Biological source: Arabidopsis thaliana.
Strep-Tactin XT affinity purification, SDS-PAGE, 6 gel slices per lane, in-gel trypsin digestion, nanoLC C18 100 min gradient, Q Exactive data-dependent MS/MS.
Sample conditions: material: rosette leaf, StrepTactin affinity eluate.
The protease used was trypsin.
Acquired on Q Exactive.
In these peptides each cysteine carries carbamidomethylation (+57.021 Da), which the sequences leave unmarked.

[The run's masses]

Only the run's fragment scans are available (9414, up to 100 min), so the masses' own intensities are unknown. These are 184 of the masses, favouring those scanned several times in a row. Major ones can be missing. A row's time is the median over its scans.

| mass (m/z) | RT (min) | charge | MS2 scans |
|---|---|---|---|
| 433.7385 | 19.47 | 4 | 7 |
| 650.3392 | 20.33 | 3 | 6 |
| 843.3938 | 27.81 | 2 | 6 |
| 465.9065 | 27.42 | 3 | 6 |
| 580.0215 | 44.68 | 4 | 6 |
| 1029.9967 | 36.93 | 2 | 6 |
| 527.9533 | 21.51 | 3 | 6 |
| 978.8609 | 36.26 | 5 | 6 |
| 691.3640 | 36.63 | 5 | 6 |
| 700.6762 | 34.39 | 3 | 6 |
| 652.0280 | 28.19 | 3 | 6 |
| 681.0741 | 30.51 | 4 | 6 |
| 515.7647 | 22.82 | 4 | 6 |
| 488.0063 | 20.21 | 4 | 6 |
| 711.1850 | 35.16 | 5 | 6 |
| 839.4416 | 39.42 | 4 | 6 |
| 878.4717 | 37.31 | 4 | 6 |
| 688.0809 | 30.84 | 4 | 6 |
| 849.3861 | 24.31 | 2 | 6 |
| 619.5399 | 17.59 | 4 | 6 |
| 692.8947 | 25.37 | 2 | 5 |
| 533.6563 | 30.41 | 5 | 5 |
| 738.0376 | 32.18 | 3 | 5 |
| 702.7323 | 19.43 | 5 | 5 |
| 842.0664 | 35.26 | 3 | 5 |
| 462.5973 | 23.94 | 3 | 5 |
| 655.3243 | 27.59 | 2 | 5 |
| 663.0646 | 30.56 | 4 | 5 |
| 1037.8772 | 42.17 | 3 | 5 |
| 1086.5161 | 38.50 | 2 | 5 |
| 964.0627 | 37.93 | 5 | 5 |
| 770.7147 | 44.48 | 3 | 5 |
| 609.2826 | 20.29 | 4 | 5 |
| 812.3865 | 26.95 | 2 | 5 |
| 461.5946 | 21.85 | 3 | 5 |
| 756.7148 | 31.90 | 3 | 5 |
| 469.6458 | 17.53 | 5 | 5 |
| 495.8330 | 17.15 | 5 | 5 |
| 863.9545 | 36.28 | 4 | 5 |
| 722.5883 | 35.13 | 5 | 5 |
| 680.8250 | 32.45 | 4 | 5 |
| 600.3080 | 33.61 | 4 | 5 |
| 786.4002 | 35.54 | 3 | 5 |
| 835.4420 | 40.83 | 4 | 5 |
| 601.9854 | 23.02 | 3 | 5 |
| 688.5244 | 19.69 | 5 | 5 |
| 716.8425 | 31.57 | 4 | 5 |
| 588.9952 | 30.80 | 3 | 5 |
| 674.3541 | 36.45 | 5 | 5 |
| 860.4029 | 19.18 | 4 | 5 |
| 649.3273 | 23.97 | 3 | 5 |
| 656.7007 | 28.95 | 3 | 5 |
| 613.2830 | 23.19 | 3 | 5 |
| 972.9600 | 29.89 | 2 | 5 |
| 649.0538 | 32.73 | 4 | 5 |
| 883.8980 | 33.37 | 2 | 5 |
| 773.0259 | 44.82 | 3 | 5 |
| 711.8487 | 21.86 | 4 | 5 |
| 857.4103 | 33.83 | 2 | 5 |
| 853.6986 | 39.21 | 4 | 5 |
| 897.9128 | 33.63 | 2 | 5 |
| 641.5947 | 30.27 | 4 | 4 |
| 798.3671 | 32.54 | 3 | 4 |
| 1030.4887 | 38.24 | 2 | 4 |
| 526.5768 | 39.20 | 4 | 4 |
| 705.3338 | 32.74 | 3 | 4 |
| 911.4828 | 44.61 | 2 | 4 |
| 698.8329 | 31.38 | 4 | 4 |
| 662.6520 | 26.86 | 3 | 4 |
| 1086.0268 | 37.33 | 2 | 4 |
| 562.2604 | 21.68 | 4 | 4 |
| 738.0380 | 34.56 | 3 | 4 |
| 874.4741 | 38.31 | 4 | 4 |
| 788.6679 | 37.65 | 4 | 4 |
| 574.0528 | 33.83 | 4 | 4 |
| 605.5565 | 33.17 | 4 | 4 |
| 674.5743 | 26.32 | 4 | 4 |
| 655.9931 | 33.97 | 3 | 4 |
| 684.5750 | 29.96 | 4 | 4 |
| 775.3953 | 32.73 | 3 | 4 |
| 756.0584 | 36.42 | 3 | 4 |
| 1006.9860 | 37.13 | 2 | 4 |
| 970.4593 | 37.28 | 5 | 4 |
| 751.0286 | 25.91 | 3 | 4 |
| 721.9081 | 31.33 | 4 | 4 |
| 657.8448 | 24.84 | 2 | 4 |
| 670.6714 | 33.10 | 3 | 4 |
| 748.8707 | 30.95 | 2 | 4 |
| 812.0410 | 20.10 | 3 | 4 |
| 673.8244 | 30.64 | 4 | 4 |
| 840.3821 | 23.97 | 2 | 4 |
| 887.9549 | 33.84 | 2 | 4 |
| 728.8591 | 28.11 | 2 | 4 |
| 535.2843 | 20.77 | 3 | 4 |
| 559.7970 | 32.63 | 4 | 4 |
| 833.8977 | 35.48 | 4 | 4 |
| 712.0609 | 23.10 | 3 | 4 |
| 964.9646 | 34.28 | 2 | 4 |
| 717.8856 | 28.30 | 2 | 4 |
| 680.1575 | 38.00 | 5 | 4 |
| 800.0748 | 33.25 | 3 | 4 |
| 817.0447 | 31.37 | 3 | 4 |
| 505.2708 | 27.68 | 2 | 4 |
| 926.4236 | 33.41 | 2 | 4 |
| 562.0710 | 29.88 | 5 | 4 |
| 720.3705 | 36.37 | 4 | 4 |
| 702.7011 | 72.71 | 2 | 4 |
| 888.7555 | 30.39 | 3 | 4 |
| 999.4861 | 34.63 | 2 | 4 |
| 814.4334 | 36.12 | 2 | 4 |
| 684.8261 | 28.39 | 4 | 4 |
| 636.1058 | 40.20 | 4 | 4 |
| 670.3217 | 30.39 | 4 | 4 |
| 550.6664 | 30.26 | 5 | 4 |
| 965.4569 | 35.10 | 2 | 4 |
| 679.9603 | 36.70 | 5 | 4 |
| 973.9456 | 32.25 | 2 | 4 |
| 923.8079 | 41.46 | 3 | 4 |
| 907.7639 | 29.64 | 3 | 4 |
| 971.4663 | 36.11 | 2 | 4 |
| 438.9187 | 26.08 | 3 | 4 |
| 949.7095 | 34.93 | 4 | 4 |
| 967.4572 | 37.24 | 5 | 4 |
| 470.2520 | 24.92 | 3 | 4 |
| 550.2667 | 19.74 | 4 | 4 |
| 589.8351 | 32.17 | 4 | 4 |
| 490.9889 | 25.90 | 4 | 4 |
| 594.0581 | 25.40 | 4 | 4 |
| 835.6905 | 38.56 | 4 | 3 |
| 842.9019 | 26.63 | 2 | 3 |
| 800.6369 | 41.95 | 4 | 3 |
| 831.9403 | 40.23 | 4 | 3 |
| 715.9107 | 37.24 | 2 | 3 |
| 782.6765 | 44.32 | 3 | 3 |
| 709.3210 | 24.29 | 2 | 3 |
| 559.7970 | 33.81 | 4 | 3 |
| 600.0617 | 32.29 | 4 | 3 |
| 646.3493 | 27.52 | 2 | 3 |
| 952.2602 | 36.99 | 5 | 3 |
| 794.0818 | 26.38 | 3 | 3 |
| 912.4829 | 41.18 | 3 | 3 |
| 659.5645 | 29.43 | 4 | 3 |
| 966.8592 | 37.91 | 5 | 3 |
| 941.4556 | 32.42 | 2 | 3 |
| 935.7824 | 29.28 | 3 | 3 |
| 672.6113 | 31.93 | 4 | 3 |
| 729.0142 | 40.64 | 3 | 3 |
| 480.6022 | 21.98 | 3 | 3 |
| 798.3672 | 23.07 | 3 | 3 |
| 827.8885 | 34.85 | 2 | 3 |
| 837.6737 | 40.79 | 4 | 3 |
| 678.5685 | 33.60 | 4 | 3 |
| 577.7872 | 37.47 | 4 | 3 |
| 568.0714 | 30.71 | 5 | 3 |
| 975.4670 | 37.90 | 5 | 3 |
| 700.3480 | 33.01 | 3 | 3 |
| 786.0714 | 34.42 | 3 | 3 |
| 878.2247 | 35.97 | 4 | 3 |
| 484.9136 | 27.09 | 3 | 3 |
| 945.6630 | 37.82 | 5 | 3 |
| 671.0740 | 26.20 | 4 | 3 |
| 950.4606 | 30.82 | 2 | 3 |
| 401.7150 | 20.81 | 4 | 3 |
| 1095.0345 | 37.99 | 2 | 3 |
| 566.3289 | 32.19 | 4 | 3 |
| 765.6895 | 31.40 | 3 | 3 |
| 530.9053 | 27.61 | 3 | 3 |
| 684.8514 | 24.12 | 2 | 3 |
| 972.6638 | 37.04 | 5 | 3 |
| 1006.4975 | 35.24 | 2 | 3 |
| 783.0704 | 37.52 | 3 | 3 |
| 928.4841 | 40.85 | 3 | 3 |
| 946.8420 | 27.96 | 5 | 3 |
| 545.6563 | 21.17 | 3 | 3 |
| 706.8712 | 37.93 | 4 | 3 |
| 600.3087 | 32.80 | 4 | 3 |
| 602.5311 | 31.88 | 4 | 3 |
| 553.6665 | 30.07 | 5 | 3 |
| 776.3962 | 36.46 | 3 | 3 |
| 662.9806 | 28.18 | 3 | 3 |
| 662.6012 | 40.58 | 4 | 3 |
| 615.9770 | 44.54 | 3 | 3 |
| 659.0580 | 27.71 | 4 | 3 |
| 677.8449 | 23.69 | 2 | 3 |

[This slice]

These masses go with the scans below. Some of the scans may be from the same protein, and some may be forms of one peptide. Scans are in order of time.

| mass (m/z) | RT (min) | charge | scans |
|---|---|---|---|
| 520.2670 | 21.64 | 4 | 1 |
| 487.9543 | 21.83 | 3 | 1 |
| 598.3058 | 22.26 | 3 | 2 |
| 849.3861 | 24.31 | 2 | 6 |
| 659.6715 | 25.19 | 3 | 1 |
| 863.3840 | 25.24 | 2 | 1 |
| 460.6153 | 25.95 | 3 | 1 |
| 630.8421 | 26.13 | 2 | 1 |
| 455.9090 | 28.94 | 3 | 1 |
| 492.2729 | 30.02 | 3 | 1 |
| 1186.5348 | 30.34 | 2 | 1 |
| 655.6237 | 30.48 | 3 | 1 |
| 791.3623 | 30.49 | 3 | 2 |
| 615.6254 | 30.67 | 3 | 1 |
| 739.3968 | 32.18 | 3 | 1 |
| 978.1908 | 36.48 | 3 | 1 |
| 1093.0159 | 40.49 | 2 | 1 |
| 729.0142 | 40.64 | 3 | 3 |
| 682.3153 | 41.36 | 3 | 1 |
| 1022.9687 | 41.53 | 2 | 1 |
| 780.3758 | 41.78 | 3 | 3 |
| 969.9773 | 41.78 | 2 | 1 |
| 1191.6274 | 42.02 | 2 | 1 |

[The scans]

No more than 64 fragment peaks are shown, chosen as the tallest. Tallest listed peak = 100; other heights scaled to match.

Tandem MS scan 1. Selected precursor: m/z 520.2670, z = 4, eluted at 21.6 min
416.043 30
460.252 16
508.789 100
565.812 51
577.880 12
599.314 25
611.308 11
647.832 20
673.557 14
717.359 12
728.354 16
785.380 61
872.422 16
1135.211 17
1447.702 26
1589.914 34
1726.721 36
Possible peptides:
- ERVVDEGYNPSYGARPLR | 90%
From: Chaperone protein ClpC1, chloroplastic (CLPC1, Q9FI56)
Peaks accounted for:
- 508.789: y9^2
- 785.380: b7
- 565.812: y10^2
- 599.314: b5
- 728.354: b6
- 460.252: y8^2

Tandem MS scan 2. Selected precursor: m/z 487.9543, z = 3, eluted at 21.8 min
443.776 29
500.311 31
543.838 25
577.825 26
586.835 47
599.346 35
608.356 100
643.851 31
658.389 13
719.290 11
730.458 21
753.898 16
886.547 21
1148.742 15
Possible peptides:
- FVESLGVEKIGKR | 90%
From: Ribulose bisphosphate carboxylase/oxygenase activase, chloroplastic (RCA, P10896)
Peaks accounted for:
- 608.356: y11^2
- 599.346: y11-H2O^2
- 500.311: y9^2
- 443.776: y8^2
- 543.838: y10^2
- 730.458: y6
- 886.547: y8

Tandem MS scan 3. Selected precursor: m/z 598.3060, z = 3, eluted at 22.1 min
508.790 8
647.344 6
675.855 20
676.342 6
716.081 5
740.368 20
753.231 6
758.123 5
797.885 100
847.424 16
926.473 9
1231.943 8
Possible peptides:
- VVDEGYNPSYGARPLR | 90%
From: Chaperone protein ClpC1, chloroplastic (CLPC1, Q9FI56)
Peaks accounted for:
- 797.885: y14^2
- 675.855: y12^2
- 740.368: y13^2
- 847.424: y15^2
- 508.790: y9^2
- 647.344: y11^2

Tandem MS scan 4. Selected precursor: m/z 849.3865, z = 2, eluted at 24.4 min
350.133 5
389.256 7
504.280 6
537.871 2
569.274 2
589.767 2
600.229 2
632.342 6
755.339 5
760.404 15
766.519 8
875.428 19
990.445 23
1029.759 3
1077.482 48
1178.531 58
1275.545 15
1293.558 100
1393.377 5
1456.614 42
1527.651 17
Possible peptides:
- GLAYDTSDDQQDITR | 99%
From: Ribulose bisphosphate carboxylase/oxygenase activase, chloroplastic (RCA, P10896)
Peaks accounted for:
- 1293.558: y11
- 1178.531: y10
- 1077.482: y9
- 1456.614: y12
- 990.445: y8
- 875.428: y7
- 1527.651: y13
- 760.404: y6
- 1275.545: y11-H2O
- 389.256: y3
- 632.342: y5
- 504.280: y4
- 755.339: y13-H2O^2
- 350.133: AYD internal
- 589.767: y10^2

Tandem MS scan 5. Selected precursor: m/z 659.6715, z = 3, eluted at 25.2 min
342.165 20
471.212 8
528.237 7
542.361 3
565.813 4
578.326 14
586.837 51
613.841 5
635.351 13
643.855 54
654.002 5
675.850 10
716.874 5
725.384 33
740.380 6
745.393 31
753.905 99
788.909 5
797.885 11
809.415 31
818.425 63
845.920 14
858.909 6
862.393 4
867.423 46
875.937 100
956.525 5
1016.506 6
Possible peptides:
- [+27.9949]-VVDEGYNPSYGARPLRR | 40%
From: Chaperone protein ClpC1, chloroplastic (CLPC1, Q9FI56), if the peptide is right
Peaks accounted for:
- 875.937: y15^2
- 753.905: y13^2
- 818.425: y14^2
- 643.855: y11^2
- 586.837: y10^2
- 867.423: y15-NH3^2
- 725.384: y12^2
- 809.415: y14-H2O^2
- 745.393: y13-NH3^2
- 342.165: b3
- 578.326: y10-NH3^2
- 635.351: y11-NH3^2
- 471.212: b4
- 528.237: b5
- 654.002: precursor-NH3^3
- 716.874: y12-NH3^2

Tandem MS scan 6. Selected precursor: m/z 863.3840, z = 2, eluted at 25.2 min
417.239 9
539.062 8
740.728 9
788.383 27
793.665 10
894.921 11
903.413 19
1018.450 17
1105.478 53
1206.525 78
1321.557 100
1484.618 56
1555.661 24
Relative to scan 4, the neutral mass is about 28.00 Da heavier. Shifted by that mass: scan 4's y6 to 788.383, y7 to 903.413, y8 to 1018.450, y9 to 1105.478, y10 to 1206.525.
Possible peptides:
- GLAYDTSDDQQDIT[+27.9949]R | 85%
From: Ribulose bisphosphate carboxylase/oxygenase activase, chloroplastic (RCA, P10896)
Peaks accounted for:
- 1321.557: y11
- 1206.525: y10
- 1484.618: y12
- 1105.478: y9
- 788.383: y6
- 1555.661: y13
- 903.413: y7
- 1018.450: y8
- 417.239: y3

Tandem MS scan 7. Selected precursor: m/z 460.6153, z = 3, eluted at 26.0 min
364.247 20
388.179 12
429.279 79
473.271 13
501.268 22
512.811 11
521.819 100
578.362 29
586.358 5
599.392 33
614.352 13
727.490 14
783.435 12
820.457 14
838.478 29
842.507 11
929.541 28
Possible peptides:
- [-17.0265]-QLIISDKGLPGKK | 99%
From: Probable inactive shikimate kinase like 2, chloroplastic (SKL2, O82290)
Peaks accounted for:
- 521.819: y10^2
- 429.279: y4
- 599.392: y6
- 578.362: y11^2
- 838.478: b8
- 929.541: y9
- 364.247: y7^2
- 820.457: b8-H2O
- 727.490: y7
- 512.811: y10-H2O^2
- 842.507: y8

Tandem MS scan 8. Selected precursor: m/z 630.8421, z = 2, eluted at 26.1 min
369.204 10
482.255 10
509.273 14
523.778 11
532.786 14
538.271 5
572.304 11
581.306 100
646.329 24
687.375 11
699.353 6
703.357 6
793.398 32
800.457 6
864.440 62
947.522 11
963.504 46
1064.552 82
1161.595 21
Possible peptides:
- VPTVAFHFTGGK | 99%
From: Protein ASPARTIC PROTEASE IN GUARD CELL 1 (ASPG1, Q9LS40)
Peaks accounted for:
- 581.306: y11^2
- 1064.552: y10
- 864.440: y8
- 963.504: y9
- 793.398: y7
- 646.329: y6
- 1161.595: y11
- 509.273: y5
- 523.778: y10-H2O^2
- 572.304: y11-H2O^2
- 482.255: y9^2

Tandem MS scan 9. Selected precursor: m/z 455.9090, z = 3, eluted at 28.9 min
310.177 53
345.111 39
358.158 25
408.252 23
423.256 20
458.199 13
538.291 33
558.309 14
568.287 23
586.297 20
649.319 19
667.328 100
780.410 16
Possible peptides:
- KLPCSLEDLYK | 99%
From: At2g20550 (At2g20550, Q9SIL4)
Peaks accounted for:
- 667.328: y5
- 310.177: y2
- 538.291: y4
- 358.158: LED internal
- 568.287: b5-H2O
- 423.256: y3
- 586.297: b5
- 649.319: y5-H2O
- 780.410: y6

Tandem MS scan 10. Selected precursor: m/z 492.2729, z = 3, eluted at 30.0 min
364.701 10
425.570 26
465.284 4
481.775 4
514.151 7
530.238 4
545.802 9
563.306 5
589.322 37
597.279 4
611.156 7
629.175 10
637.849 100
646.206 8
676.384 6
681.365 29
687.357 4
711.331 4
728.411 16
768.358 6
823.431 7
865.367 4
Possible peptides:
- LSPSQLREEFIR | 90%
From: ATP sulfurylase 4, chloroplastic (APS4, Q9S7D8)
Peaks accounted for:
- 637.849: y10^2
- 589.322: y9^2
- 681.365: y11^2
- 425.570: y10^3
- 545.802: y8^2
- 481.775: y7^2

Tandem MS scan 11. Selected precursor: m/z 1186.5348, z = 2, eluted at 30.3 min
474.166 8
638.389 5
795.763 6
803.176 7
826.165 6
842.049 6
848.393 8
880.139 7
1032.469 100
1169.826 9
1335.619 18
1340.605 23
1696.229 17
Possible peptides:
- DKDDISAEYFGVPSPSGSGSSGGR | 60%
From: At2g20550 (At2g20550, Q9SIL4), if the peptide is right
Peaks accounted for:
- 1032.469: y12
- 1340.605: b12
- 1335.619: y15
- 848.393: y10

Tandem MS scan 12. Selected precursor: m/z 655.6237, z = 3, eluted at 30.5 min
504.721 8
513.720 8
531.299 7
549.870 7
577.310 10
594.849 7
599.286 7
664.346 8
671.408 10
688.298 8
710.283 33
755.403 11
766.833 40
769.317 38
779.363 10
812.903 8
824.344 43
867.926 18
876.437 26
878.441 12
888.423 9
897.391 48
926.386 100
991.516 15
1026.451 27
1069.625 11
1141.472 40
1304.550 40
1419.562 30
Possible peptides:
- IGFDLDYDEKDS[+27.9949]SYNR | 45%
- IGFDLDYDEKDSS[+27.9949]YNR | 45%
From: Chaperone protein ClpC1, chloroplastic (CLPC1, Q9FI56)
Peaks accounted for (best match):
- 926.386: y15^2
- 897.391: y7
- 824.344: y13^2
- 1141.472: y9
- 1304.550: y10
- 766.833: y12^2
- 769.317: y6
- 710.283: y11^2
- 1419.562: y11
- 1026.451: y8
- 513.720: y8^2
- 504.721: y8-H2O^2

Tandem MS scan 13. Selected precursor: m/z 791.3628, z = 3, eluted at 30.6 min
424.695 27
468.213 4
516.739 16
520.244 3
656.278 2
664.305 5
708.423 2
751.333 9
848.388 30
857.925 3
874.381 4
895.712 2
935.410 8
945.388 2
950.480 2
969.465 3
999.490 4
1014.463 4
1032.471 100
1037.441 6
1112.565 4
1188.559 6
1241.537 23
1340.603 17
Possible peptides:
- DKDDISAEYFGVPSPSGSGSSGGR | 90%
From: At2g20550 (At2g20550, Q9SIL4)
Peaks accounted for:
- 1032.471: y12
- 848.388: y10
- 424.695: y10^2
- 1241.537: b11
- 1340.603: b12
- 516.739: y12^2
- 751.333: y9
- 935.410: y11
- 1037.441: b9
- 1188.559: y14
- 664.305: y8
- 874.381: b8
- 468.213: y11^2
- 1014.463: y12-H2O
- 520.244: y6

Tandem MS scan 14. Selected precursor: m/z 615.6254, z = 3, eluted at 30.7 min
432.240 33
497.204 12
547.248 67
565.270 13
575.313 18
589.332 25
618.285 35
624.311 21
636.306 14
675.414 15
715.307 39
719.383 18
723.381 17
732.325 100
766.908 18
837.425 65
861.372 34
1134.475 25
Possible peptides:
- SKGFGFVNFENADDAAR | 90%
From: Polyadenylate-binding protein 2 (PAB2, P42731)
Peaks accounted for:
- 732.325: y7
- 547.248: y5
- 837.425: b8
- 715.307: y7-NH3
- 618.285: y6
- 861.372: y8
- 624.311: b6
- 723.381: b7

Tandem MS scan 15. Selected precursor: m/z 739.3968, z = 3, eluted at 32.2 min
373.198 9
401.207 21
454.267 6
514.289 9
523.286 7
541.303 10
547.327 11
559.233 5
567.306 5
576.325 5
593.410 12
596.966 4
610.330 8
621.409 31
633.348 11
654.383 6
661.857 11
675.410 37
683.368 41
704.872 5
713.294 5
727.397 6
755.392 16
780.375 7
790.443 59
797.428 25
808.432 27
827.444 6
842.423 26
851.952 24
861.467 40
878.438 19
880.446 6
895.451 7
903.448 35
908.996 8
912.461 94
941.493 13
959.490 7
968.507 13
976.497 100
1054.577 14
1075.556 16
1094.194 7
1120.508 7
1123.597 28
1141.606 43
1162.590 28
Possible peptides:
- TGEILSPKDISVDADGTSLAVK | 90%
From: Probable inactive shikimate kinase like 2, chloroplastic (SKL2, O82290)
Peaks accounted for:
- 976.497: y10
- 790.443: y8
- 1141.606: b11
- 861.467: y9
- 675.410: y7
- 1123.597: b11-H2O
- 1162.590: y12
- 808.432: y16^2
- 851.952: y17^2
- 401.207: b4
- 1075.556: y11
- 1054.577: b10
- 941.493: b9
- 541.303: PKDIS internal
- 514.289: b5
- 454.267: PKDI internal
- 704.872: b14-H2O^2

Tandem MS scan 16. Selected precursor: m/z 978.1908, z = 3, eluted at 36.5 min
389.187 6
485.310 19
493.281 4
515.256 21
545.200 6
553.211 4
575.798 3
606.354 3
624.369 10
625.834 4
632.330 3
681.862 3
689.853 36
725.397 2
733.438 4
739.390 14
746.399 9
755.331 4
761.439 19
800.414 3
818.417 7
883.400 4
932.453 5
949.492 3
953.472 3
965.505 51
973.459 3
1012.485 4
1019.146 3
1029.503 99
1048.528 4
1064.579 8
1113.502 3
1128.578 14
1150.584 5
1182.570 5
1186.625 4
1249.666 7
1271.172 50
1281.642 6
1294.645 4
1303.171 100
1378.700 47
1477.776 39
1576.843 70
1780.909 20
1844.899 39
Possible peptides:
- LTIPVNTVIHPEYVEVVPNEGM[+15.9949]PLQK | 90%
From: At2g20550 (At2g20550, Q9SIL4)
Peaks accounted for:
- 1303.171: y23^2
- 1029.503: y9
- 965.505: y9-CH4SO
- 1271.172: y23-CH4SO^2
- 1844.899: y16
- 515.256: y9^2
- 1780.909: y16-CH4SO
- 485.310: y4
- 1128.578: y10
- 624.369: PVNTVI internal
- 1064.579: y10-CH4SO
- 818.417: y7
- 545.200: PNEGM[+15.9949] internal
- 932.453: y8
- 1294.645: y23-NH3^2
- 1012.485: y9-NH3

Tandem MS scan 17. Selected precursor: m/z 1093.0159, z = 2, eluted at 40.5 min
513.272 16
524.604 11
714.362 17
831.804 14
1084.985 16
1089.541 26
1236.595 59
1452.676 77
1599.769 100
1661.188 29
Possible peptides:
- NKDDIFSEFFEVSNPSGPR | 90%
From: At2g20550 (At2g20550, Q9SIL4)
Peaks accounted for:
- 1599.769: y14
- 1452.676: y13
- 1236.595: y11
- 1089.541: y10
- 714.362: y7
- 513.272: y5

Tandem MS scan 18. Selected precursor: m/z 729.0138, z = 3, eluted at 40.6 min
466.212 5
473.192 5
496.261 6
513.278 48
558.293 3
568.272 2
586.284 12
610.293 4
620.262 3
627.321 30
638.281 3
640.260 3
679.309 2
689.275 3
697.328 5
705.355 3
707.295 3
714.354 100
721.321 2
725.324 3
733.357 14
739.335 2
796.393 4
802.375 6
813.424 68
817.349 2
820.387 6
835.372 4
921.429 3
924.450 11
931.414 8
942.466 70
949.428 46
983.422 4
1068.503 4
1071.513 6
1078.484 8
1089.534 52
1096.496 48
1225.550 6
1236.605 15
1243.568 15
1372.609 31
Same neutral mass as scan 17, in a different charge state and at about the same time. Recurring here: scan 17's y5, y7, y10 and y11.
Possible peptides:
- NKDDIFSEFFEVSNPSGPR | 99%
From: At2g20550 (At2g20550, Q9SIL4)
Peaks accounted for:
- 714.354: y7
- 942.466: y9
- 813.424: y8
- 1089.534: y10
- 513.278: y5
- 1096.496: b9
- 949.428: b8
- 1372.609: b11
- 627.321: y6
- 1236.605: y11
- 1243.568: b10
- 733.357: b6
- 586.284: b5
- 924.450: y9-H2O
- 931.414: b8-H2O
- 1078.484: b9-H2O
- 1225.550: b10-H2O
- 820.387: b7
- 802.375: b7-H2O
- 697.328: y7-NH3
- 466.212: b8-H2O^2
- 1068.503: a9
- 796.393: y8-NH3
- 610.293: y6-NH3
- 921.429: a8
- 558.293: a5
- 705.355: a6
- 568.272: b5-H2O

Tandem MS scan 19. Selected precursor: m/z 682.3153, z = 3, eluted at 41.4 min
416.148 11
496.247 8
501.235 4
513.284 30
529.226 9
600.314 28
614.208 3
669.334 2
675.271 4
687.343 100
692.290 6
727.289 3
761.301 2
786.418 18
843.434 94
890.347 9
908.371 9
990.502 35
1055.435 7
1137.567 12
Possible peptides:
- NADDIYSEFFGVSSPSGPR | 99%
From: At2g20550 (At2g20550, Q9SIL4)
Peaks accounted for:
- 687.343: y7
- 843.434: y9
- 990.502: y10
- 513.284: y5
- 600.314: y6
- 786.418: y8
- 1137.567: y11
- 416.148: b4
- 908.371: b8
- 529.226: b5
- 890.347: b8-H2O
- 496.247: y5-NH3
- 1055.435: b9
- 692.290: b6
- 675.271: b6-NH3
- 501.235: a5
- 761.301: b7-H2O
- 669.334: y7-H2O

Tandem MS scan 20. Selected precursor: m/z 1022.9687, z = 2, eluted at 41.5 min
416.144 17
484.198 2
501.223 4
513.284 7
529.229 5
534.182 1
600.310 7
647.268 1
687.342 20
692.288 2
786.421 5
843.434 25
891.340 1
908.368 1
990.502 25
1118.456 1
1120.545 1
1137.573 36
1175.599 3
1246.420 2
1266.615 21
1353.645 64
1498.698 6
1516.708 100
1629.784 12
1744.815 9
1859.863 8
Same neutral mass as scan 19, at another charge and at about the same time. The peaks in common include scan 19's b8, y5, y6, y7, y8, y9, y10 and y11.
Possible peptides:
- NADDIYSEFFGVSSPSGPR | 99%
From: At2g20550 (At2g20550, Q9SIL4)
Peaks accounted for:
- 1516.708: y14
- 1353.645: y13
- 1137.573: y11
- 990.502: y10
- 843.434: y9
- 1266.615: y12
- 687.342: y7
- 416.144: b4
- 1629.784: y15
- 1744.815: y16
- 1859.863: y17
- 600.310: y6
- 513.284: y5
- 1498.698: y14-H2O
- 529.229: b5
- 786.421: y8
- 692.288: b6
- 1120.545: y11-NH3
- 908.368: b8
- 891.340: b8-NH3

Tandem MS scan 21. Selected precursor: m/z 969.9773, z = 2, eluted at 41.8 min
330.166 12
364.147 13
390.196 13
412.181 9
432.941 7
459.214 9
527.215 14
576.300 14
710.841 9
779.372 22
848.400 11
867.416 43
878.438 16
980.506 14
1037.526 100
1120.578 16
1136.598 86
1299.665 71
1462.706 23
Possible peptides:
- IDTFYYVGLSGFSVGGEK | 99%
From: Protein ASPARTIC PROTEASE IN GUARD CELL 1 (ASPG1, Q9LS40)
Peaks accounted for:
- 1037.526: y11
- 1136.598: y12
- 1299.665: y13
- 867.416: y9
- 1462.706: y14
- 576.300: y6
- 527.215: DTFY internal
- 980.506: y10
- 390.196: y4
- 364.147: DTF internal
- 330.166: b3

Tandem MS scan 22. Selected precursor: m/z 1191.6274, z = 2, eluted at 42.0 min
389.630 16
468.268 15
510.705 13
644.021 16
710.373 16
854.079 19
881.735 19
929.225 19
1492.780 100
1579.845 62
Possible peptides:
- ELAVGLGYSPLDSKELLESFSK | 60%
From: Probable inactive shikimate kinase like 2, chloroplastic (SKL2, O82290), if the peptide is right
Peaks accounted for:
- 1492.780: y13
- 1579.845: y14
- 710.373: y6

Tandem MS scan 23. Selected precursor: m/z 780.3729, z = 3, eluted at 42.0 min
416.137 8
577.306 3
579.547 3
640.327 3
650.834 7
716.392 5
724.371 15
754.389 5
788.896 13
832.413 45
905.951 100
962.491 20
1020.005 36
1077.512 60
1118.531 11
Possible peptides:
- NADDIFSEFFGVSRPSGPSGPR | 90%
From: At2g20550 (At2g20550, Q9SIL4)
Peaks accounted for:
- 905.951: y17^2
- 1077.512: y20^2
- 832.413: y16^2
- 1020.005: y19^2
- 962.491: y18^2
- 724.371: y14^2
- 788.896: y15^2
- 416.137: b4
- 650.834: y13^2
- 754.389: y8
- 577.306: y12^2

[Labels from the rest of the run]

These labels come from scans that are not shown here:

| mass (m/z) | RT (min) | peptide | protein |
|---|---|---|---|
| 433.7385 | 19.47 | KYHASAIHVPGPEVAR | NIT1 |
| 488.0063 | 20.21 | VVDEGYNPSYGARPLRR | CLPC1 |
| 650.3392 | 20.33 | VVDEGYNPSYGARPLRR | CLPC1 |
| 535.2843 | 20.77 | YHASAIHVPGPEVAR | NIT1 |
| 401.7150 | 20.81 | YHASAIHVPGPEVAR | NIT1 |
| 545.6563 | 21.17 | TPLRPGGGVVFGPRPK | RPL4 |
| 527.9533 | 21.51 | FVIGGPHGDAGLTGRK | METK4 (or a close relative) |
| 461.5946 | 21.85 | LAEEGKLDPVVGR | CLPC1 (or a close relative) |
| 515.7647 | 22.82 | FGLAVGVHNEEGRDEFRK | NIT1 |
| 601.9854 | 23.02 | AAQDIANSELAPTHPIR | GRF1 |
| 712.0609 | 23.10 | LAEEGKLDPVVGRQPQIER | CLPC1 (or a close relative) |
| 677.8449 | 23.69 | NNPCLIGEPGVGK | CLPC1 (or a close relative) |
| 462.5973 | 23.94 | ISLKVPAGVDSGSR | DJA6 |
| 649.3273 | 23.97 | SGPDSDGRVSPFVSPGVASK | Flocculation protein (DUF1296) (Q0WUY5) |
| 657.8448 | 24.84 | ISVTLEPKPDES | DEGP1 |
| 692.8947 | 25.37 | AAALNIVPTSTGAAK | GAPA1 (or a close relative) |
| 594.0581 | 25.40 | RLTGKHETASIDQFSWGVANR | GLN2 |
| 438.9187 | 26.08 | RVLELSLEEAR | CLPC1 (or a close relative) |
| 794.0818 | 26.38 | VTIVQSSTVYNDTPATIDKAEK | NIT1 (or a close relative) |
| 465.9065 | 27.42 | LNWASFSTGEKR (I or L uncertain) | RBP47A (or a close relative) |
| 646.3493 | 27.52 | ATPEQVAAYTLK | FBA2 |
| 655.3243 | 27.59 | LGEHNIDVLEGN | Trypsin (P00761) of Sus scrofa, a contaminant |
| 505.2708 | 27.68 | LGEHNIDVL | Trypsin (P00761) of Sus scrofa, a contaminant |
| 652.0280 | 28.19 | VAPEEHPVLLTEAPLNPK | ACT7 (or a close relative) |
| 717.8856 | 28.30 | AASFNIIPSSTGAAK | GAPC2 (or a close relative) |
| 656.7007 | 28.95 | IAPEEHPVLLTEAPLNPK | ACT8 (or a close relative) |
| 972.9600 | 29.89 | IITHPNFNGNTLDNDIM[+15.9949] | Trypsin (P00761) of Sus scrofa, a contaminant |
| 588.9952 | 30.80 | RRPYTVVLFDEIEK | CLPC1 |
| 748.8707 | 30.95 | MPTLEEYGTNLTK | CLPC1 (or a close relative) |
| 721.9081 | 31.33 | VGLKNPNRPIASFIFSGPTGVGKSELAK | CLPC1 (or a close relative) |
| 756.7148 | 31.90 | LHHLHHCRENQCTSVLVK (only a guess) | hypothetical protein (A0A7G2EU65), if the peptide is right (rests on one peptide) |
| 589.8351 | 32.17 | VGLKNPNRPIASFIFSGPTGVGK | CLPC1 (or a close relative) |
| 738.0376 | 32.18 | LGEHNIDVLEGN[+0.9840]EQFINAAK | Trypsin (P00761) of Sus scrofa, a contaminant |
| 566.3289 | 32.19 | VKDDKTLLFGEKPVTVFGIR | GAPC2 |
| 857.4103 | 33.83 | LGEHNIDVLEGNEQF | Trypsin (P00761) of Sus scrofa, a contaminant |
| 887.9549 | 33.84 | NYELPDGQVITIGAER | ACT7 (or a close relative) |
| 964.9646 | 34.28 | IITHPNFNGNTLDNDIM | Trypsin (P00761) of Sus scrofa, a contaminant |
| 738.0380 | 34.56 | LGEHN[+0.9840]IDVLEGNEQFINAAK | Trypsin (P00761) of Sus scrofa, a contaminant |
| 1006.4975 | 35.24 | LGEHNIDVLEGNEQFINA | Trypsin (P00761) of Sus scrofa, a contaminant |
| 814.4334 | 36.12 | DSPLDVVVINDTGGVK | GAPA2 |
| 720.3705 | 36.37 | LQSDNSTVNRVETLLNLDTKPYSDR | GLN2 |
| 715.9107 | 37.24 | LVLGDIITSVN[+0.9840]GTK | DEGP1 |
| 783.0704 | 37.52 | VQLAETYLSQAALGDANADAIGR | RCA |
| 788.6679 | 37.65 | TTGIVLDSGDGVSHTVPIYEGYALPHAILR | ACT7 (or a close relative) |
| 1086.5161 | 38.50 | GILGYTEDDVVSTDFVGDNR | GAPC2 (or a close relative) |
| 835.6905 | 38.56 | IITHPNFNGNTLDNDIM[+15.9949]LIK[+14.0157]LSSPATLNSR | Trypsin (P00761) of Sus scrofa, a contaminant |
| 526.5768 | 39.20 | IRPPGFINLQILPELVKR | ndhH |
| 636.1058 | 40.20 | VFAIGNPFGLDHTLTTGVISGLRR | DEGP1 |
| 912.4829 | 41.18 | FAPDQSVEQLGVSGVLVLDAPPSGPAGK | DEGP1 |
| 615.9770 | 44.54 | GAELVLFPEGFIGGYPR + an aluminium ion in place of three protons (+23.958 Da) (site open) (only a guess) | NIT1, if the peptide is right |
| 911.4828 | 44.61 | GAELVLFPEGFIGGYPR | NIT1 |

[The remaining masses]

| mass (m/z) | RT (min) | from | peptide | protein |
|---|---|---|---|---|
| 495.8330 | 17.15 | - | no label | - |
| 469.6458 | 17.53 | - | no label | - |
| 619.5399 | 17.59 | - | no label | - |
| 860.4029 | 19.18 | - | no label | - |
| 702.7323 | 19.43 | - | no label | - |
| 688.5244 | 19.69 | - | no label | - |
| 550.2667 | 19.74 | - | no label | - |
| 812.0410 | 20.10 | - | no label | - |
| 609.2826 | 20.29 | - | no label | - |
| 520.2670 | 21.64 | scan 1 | ERVVDEGYNPSYGARPLR | CLPC1 |
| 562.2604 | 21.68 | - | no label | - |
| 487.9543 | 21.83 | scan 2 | FVESLGVEKIGKR | RCA |
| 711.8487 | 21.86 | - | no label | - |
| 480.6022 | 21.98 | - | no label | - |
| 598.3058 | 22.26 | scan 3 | VVDEGYNPSYGARPLR | CLPC1 |
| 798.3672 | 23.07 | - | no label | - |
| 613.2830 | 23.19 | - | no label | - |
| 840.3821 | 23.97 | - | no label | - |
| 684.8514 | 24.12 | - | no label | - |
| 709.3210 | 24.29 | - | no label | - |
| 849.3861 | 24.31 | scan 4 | GLAYDTSDDQQDITR | RCA |
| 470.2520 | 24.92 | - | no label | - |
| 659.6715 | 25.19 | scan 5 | [+27.9949]-VVDEGYNPSYGARPLRR (only a guess) | CLPC1, if the peptide is right |
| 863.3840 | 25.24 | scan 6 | GLAYDTSDDQQDIT[+27.9949]R | RCA |
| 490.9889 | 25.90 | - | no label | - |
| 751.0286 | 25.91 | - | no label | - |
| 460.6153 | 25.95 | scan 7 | [-17.0265]-QLIISDKGLPGKK | SKL2 |
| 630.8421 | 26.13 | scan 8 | VPTVAFHFTGGK | ASPG1 |
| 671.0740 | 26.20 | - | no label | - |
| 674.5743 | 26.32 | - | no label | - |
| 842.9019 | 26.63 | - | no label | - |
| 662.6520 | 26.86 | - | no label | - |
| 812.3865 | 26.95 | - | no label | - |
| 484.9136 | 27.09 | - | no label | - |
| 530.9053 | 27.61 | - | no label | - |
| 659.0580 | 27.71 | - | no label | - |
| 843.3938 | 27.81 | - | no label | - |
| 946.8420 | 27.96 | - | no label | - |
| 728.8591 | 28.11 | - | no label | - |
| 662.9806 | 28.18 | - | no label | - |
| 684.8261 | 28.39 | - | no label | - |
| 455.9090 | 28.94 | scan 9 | KLPCSLEDLYK | At2g20550 (Q9SIL4) |
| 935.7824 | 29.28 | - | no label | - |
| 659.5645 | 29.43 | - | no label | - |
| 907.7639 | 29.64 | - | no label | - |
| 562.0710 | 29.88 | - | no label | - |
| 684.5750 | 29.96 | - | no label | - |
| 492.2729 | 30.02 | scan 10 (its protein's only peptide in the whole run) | LSPSQLREEFIR | APS4 (rests on one peptide) |
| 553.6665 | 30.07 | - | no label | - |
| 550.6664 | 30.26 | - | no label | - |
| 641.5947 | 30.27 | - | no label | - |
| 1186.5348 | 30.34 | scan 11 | DKDDISAEYFGVPSPSGSGSSGGR (uncertain) | At2g20550 (Q9SIL4), if the peptide is right |
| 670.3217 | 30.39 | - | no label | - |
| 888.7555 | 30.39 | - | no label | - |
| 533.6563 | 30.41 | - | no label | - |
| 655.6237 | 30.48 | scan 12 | IGFDLDYDEKDS[+27.9949]SYNR (site uncertain) | CLPC1 |
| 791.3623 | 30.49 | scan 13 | DKDDISAEYFGVPSPSGSGSSGGR | At2g20550 (Q9SIL4) |
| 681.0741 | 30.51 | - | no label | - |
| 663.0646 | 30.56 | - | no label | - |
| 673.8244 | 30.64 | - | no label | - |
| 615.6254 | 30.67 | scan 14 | SKGFGFVNFENADDAAR | PAB2 |
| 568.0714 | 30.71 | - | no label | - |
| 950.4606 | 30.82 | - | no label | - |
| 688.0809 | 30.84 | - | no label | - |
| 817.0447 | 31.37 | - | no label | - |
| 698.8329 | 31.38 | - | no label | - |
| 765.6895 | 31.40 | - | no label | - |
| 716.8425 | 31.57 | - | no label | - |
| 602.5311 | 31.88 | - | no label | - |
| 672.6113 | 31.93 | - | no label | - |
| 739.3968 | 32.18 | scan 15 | TGEILSPKDISVDADGTSLAVK | SKL2 |
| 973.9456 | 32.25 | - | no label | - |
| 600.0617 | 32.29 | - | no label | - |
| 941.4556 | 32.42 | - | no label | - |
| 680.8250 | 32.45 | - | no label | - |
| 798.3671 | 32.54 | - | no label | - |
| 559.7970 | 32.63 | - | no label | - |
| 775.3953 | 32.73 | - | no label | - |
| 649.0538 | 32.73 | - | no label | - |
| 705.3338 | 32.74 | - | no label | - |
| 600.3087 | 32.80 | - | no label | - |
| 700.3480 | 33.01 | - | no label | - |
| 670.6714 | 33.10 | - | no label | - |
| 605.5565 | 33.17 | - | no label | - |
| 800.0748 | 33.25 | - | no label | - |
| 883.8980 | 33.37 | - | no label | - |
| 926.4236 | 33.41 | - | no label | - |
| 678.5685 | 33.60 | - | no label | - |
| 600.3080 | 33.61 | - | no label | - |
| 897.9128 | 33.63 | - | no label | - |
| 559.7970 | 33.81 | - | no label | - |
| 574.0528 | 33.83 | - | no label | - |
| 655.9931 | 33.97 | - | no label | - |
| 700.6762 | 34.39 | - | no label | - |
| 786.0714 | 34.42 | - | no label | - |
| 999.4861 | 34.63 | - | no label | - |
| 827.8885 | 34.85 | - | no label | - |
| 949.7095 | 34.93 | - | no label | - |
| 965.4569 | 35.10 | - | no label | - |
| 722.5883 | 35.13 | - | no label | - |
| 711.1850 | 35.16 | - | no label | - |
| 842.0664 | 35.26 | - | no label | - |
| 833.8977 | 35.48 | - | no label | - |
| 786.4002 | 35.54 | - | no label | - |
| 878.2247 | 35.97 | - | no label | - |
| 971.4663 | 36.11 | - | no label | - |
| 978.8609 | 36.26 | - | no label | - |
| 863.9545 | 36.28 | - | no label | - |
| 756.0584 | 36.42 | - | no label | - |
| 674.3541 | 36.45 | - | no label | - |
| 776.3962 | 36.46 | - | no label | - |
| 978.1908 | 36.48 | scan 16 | LTIPVNTVIHPEYVEVVPNEGM[+15.9949]PLQK | At2g20550 (Q9SIL4) |
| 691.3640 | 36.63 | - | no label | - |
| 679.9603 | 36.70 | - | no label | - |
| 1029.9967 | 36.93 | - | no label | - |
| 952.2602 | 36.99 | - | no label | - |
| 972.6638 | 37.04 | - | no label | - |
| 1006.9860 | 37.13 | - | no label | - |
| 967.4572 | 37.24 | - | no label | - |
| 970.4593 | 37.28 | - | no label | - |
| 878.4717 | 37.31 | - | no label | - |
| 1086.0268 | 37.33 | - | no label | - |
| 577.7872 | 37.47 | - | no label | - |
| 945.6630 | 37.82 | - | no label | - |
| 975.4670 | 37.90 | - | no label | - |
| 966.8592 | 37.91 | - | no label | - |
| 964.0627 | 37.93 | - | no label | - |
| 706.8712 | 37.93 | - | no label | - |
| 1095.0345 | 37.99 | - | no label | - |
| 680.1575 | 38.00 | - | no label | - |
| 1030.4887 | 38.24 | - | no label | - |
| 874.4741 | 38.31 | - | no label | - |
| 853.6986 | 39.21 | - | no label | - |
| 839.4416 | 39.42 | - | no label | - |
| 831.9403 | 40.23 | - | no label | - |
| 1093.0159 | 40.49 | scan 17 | NKDDIFSEFFEVSNPSGPR | At2g20550 (Q9SIL4) |
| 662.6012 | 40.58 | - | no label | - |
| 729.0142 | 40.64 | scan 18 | NKDDIFSEFFEVSNPSGPR | At2g20550 (Q9SIL4) |
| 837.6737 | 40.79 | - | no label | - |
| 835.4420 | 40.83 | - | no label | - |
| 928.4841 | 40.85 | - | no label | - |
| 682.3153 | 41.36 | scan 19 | NADDIYSEFFGVSSPSGPR | At2g20550 (Q9SIL4) |
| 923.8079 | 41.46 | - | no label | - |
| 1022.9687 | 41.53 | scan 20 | NADDIYSEFFGVSSPSGPR | At2g20550 (Q9SIL4) |
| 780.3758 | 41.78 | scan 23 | NADDIFSEFFGVSRPSGPSGPR | At2g20550 (Q9SIL4) |
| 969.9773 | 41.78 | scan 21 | IDTFYYVGLSGFSVGGEK | ASPG1 |
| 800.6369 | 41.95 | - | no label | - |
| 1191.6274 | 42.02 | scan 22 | ELAVGLGYSPLDSKELLESFSK (uncertain) | SKL2, if the peptide is right |
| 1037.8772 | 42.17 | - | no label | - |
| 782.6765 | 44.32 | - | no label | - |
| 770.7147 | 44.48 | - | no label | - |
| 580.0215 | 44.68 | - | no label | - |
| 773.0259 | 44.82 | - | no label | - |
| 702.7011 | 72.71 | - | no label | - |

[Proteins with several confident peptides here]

- Scans 1, 3 and 12: 3 peptides of Chaperone protein ClpC1, chloroplastic (CLPC1, Q9FI56). These scans cover residues 772-787 and 852-869 of its 929 residues. Scan 5 may belong here too.
- Scans 2, 4 and 6: 2 peptides of Ribulose bisphosphate carboxylase/oxygenase activase, chloroplastic (RCA, P10896). These scans cover residues 73-87 and 360-372 of its 474 residues.
- Scans 7 and 15: 2 peptides of Probable inactive shikimate kinase like 2, chloroplastic (SKL2, O82290). These scans cover residues 97-118 and 342-354 of its 387 residues. Scan 22 may belong here too.
- Scans 8 and 21: 2 peptides of Protein ASPARTIC PROTEASE IN GUARD CELL 1 (ASPG1, Q9LS40). These scans cover residues 341-358 and 430-441 of its 500 residues.
- Scans 9, 13, 16, 17, 18, 19, 20 and 23: 6 peptides of At2g20550 (At2g20550, Q9SIL4). These scans cover residues 6-89, 113-123 and 226-251 of its 284 residues. Scan 11 may belong here too.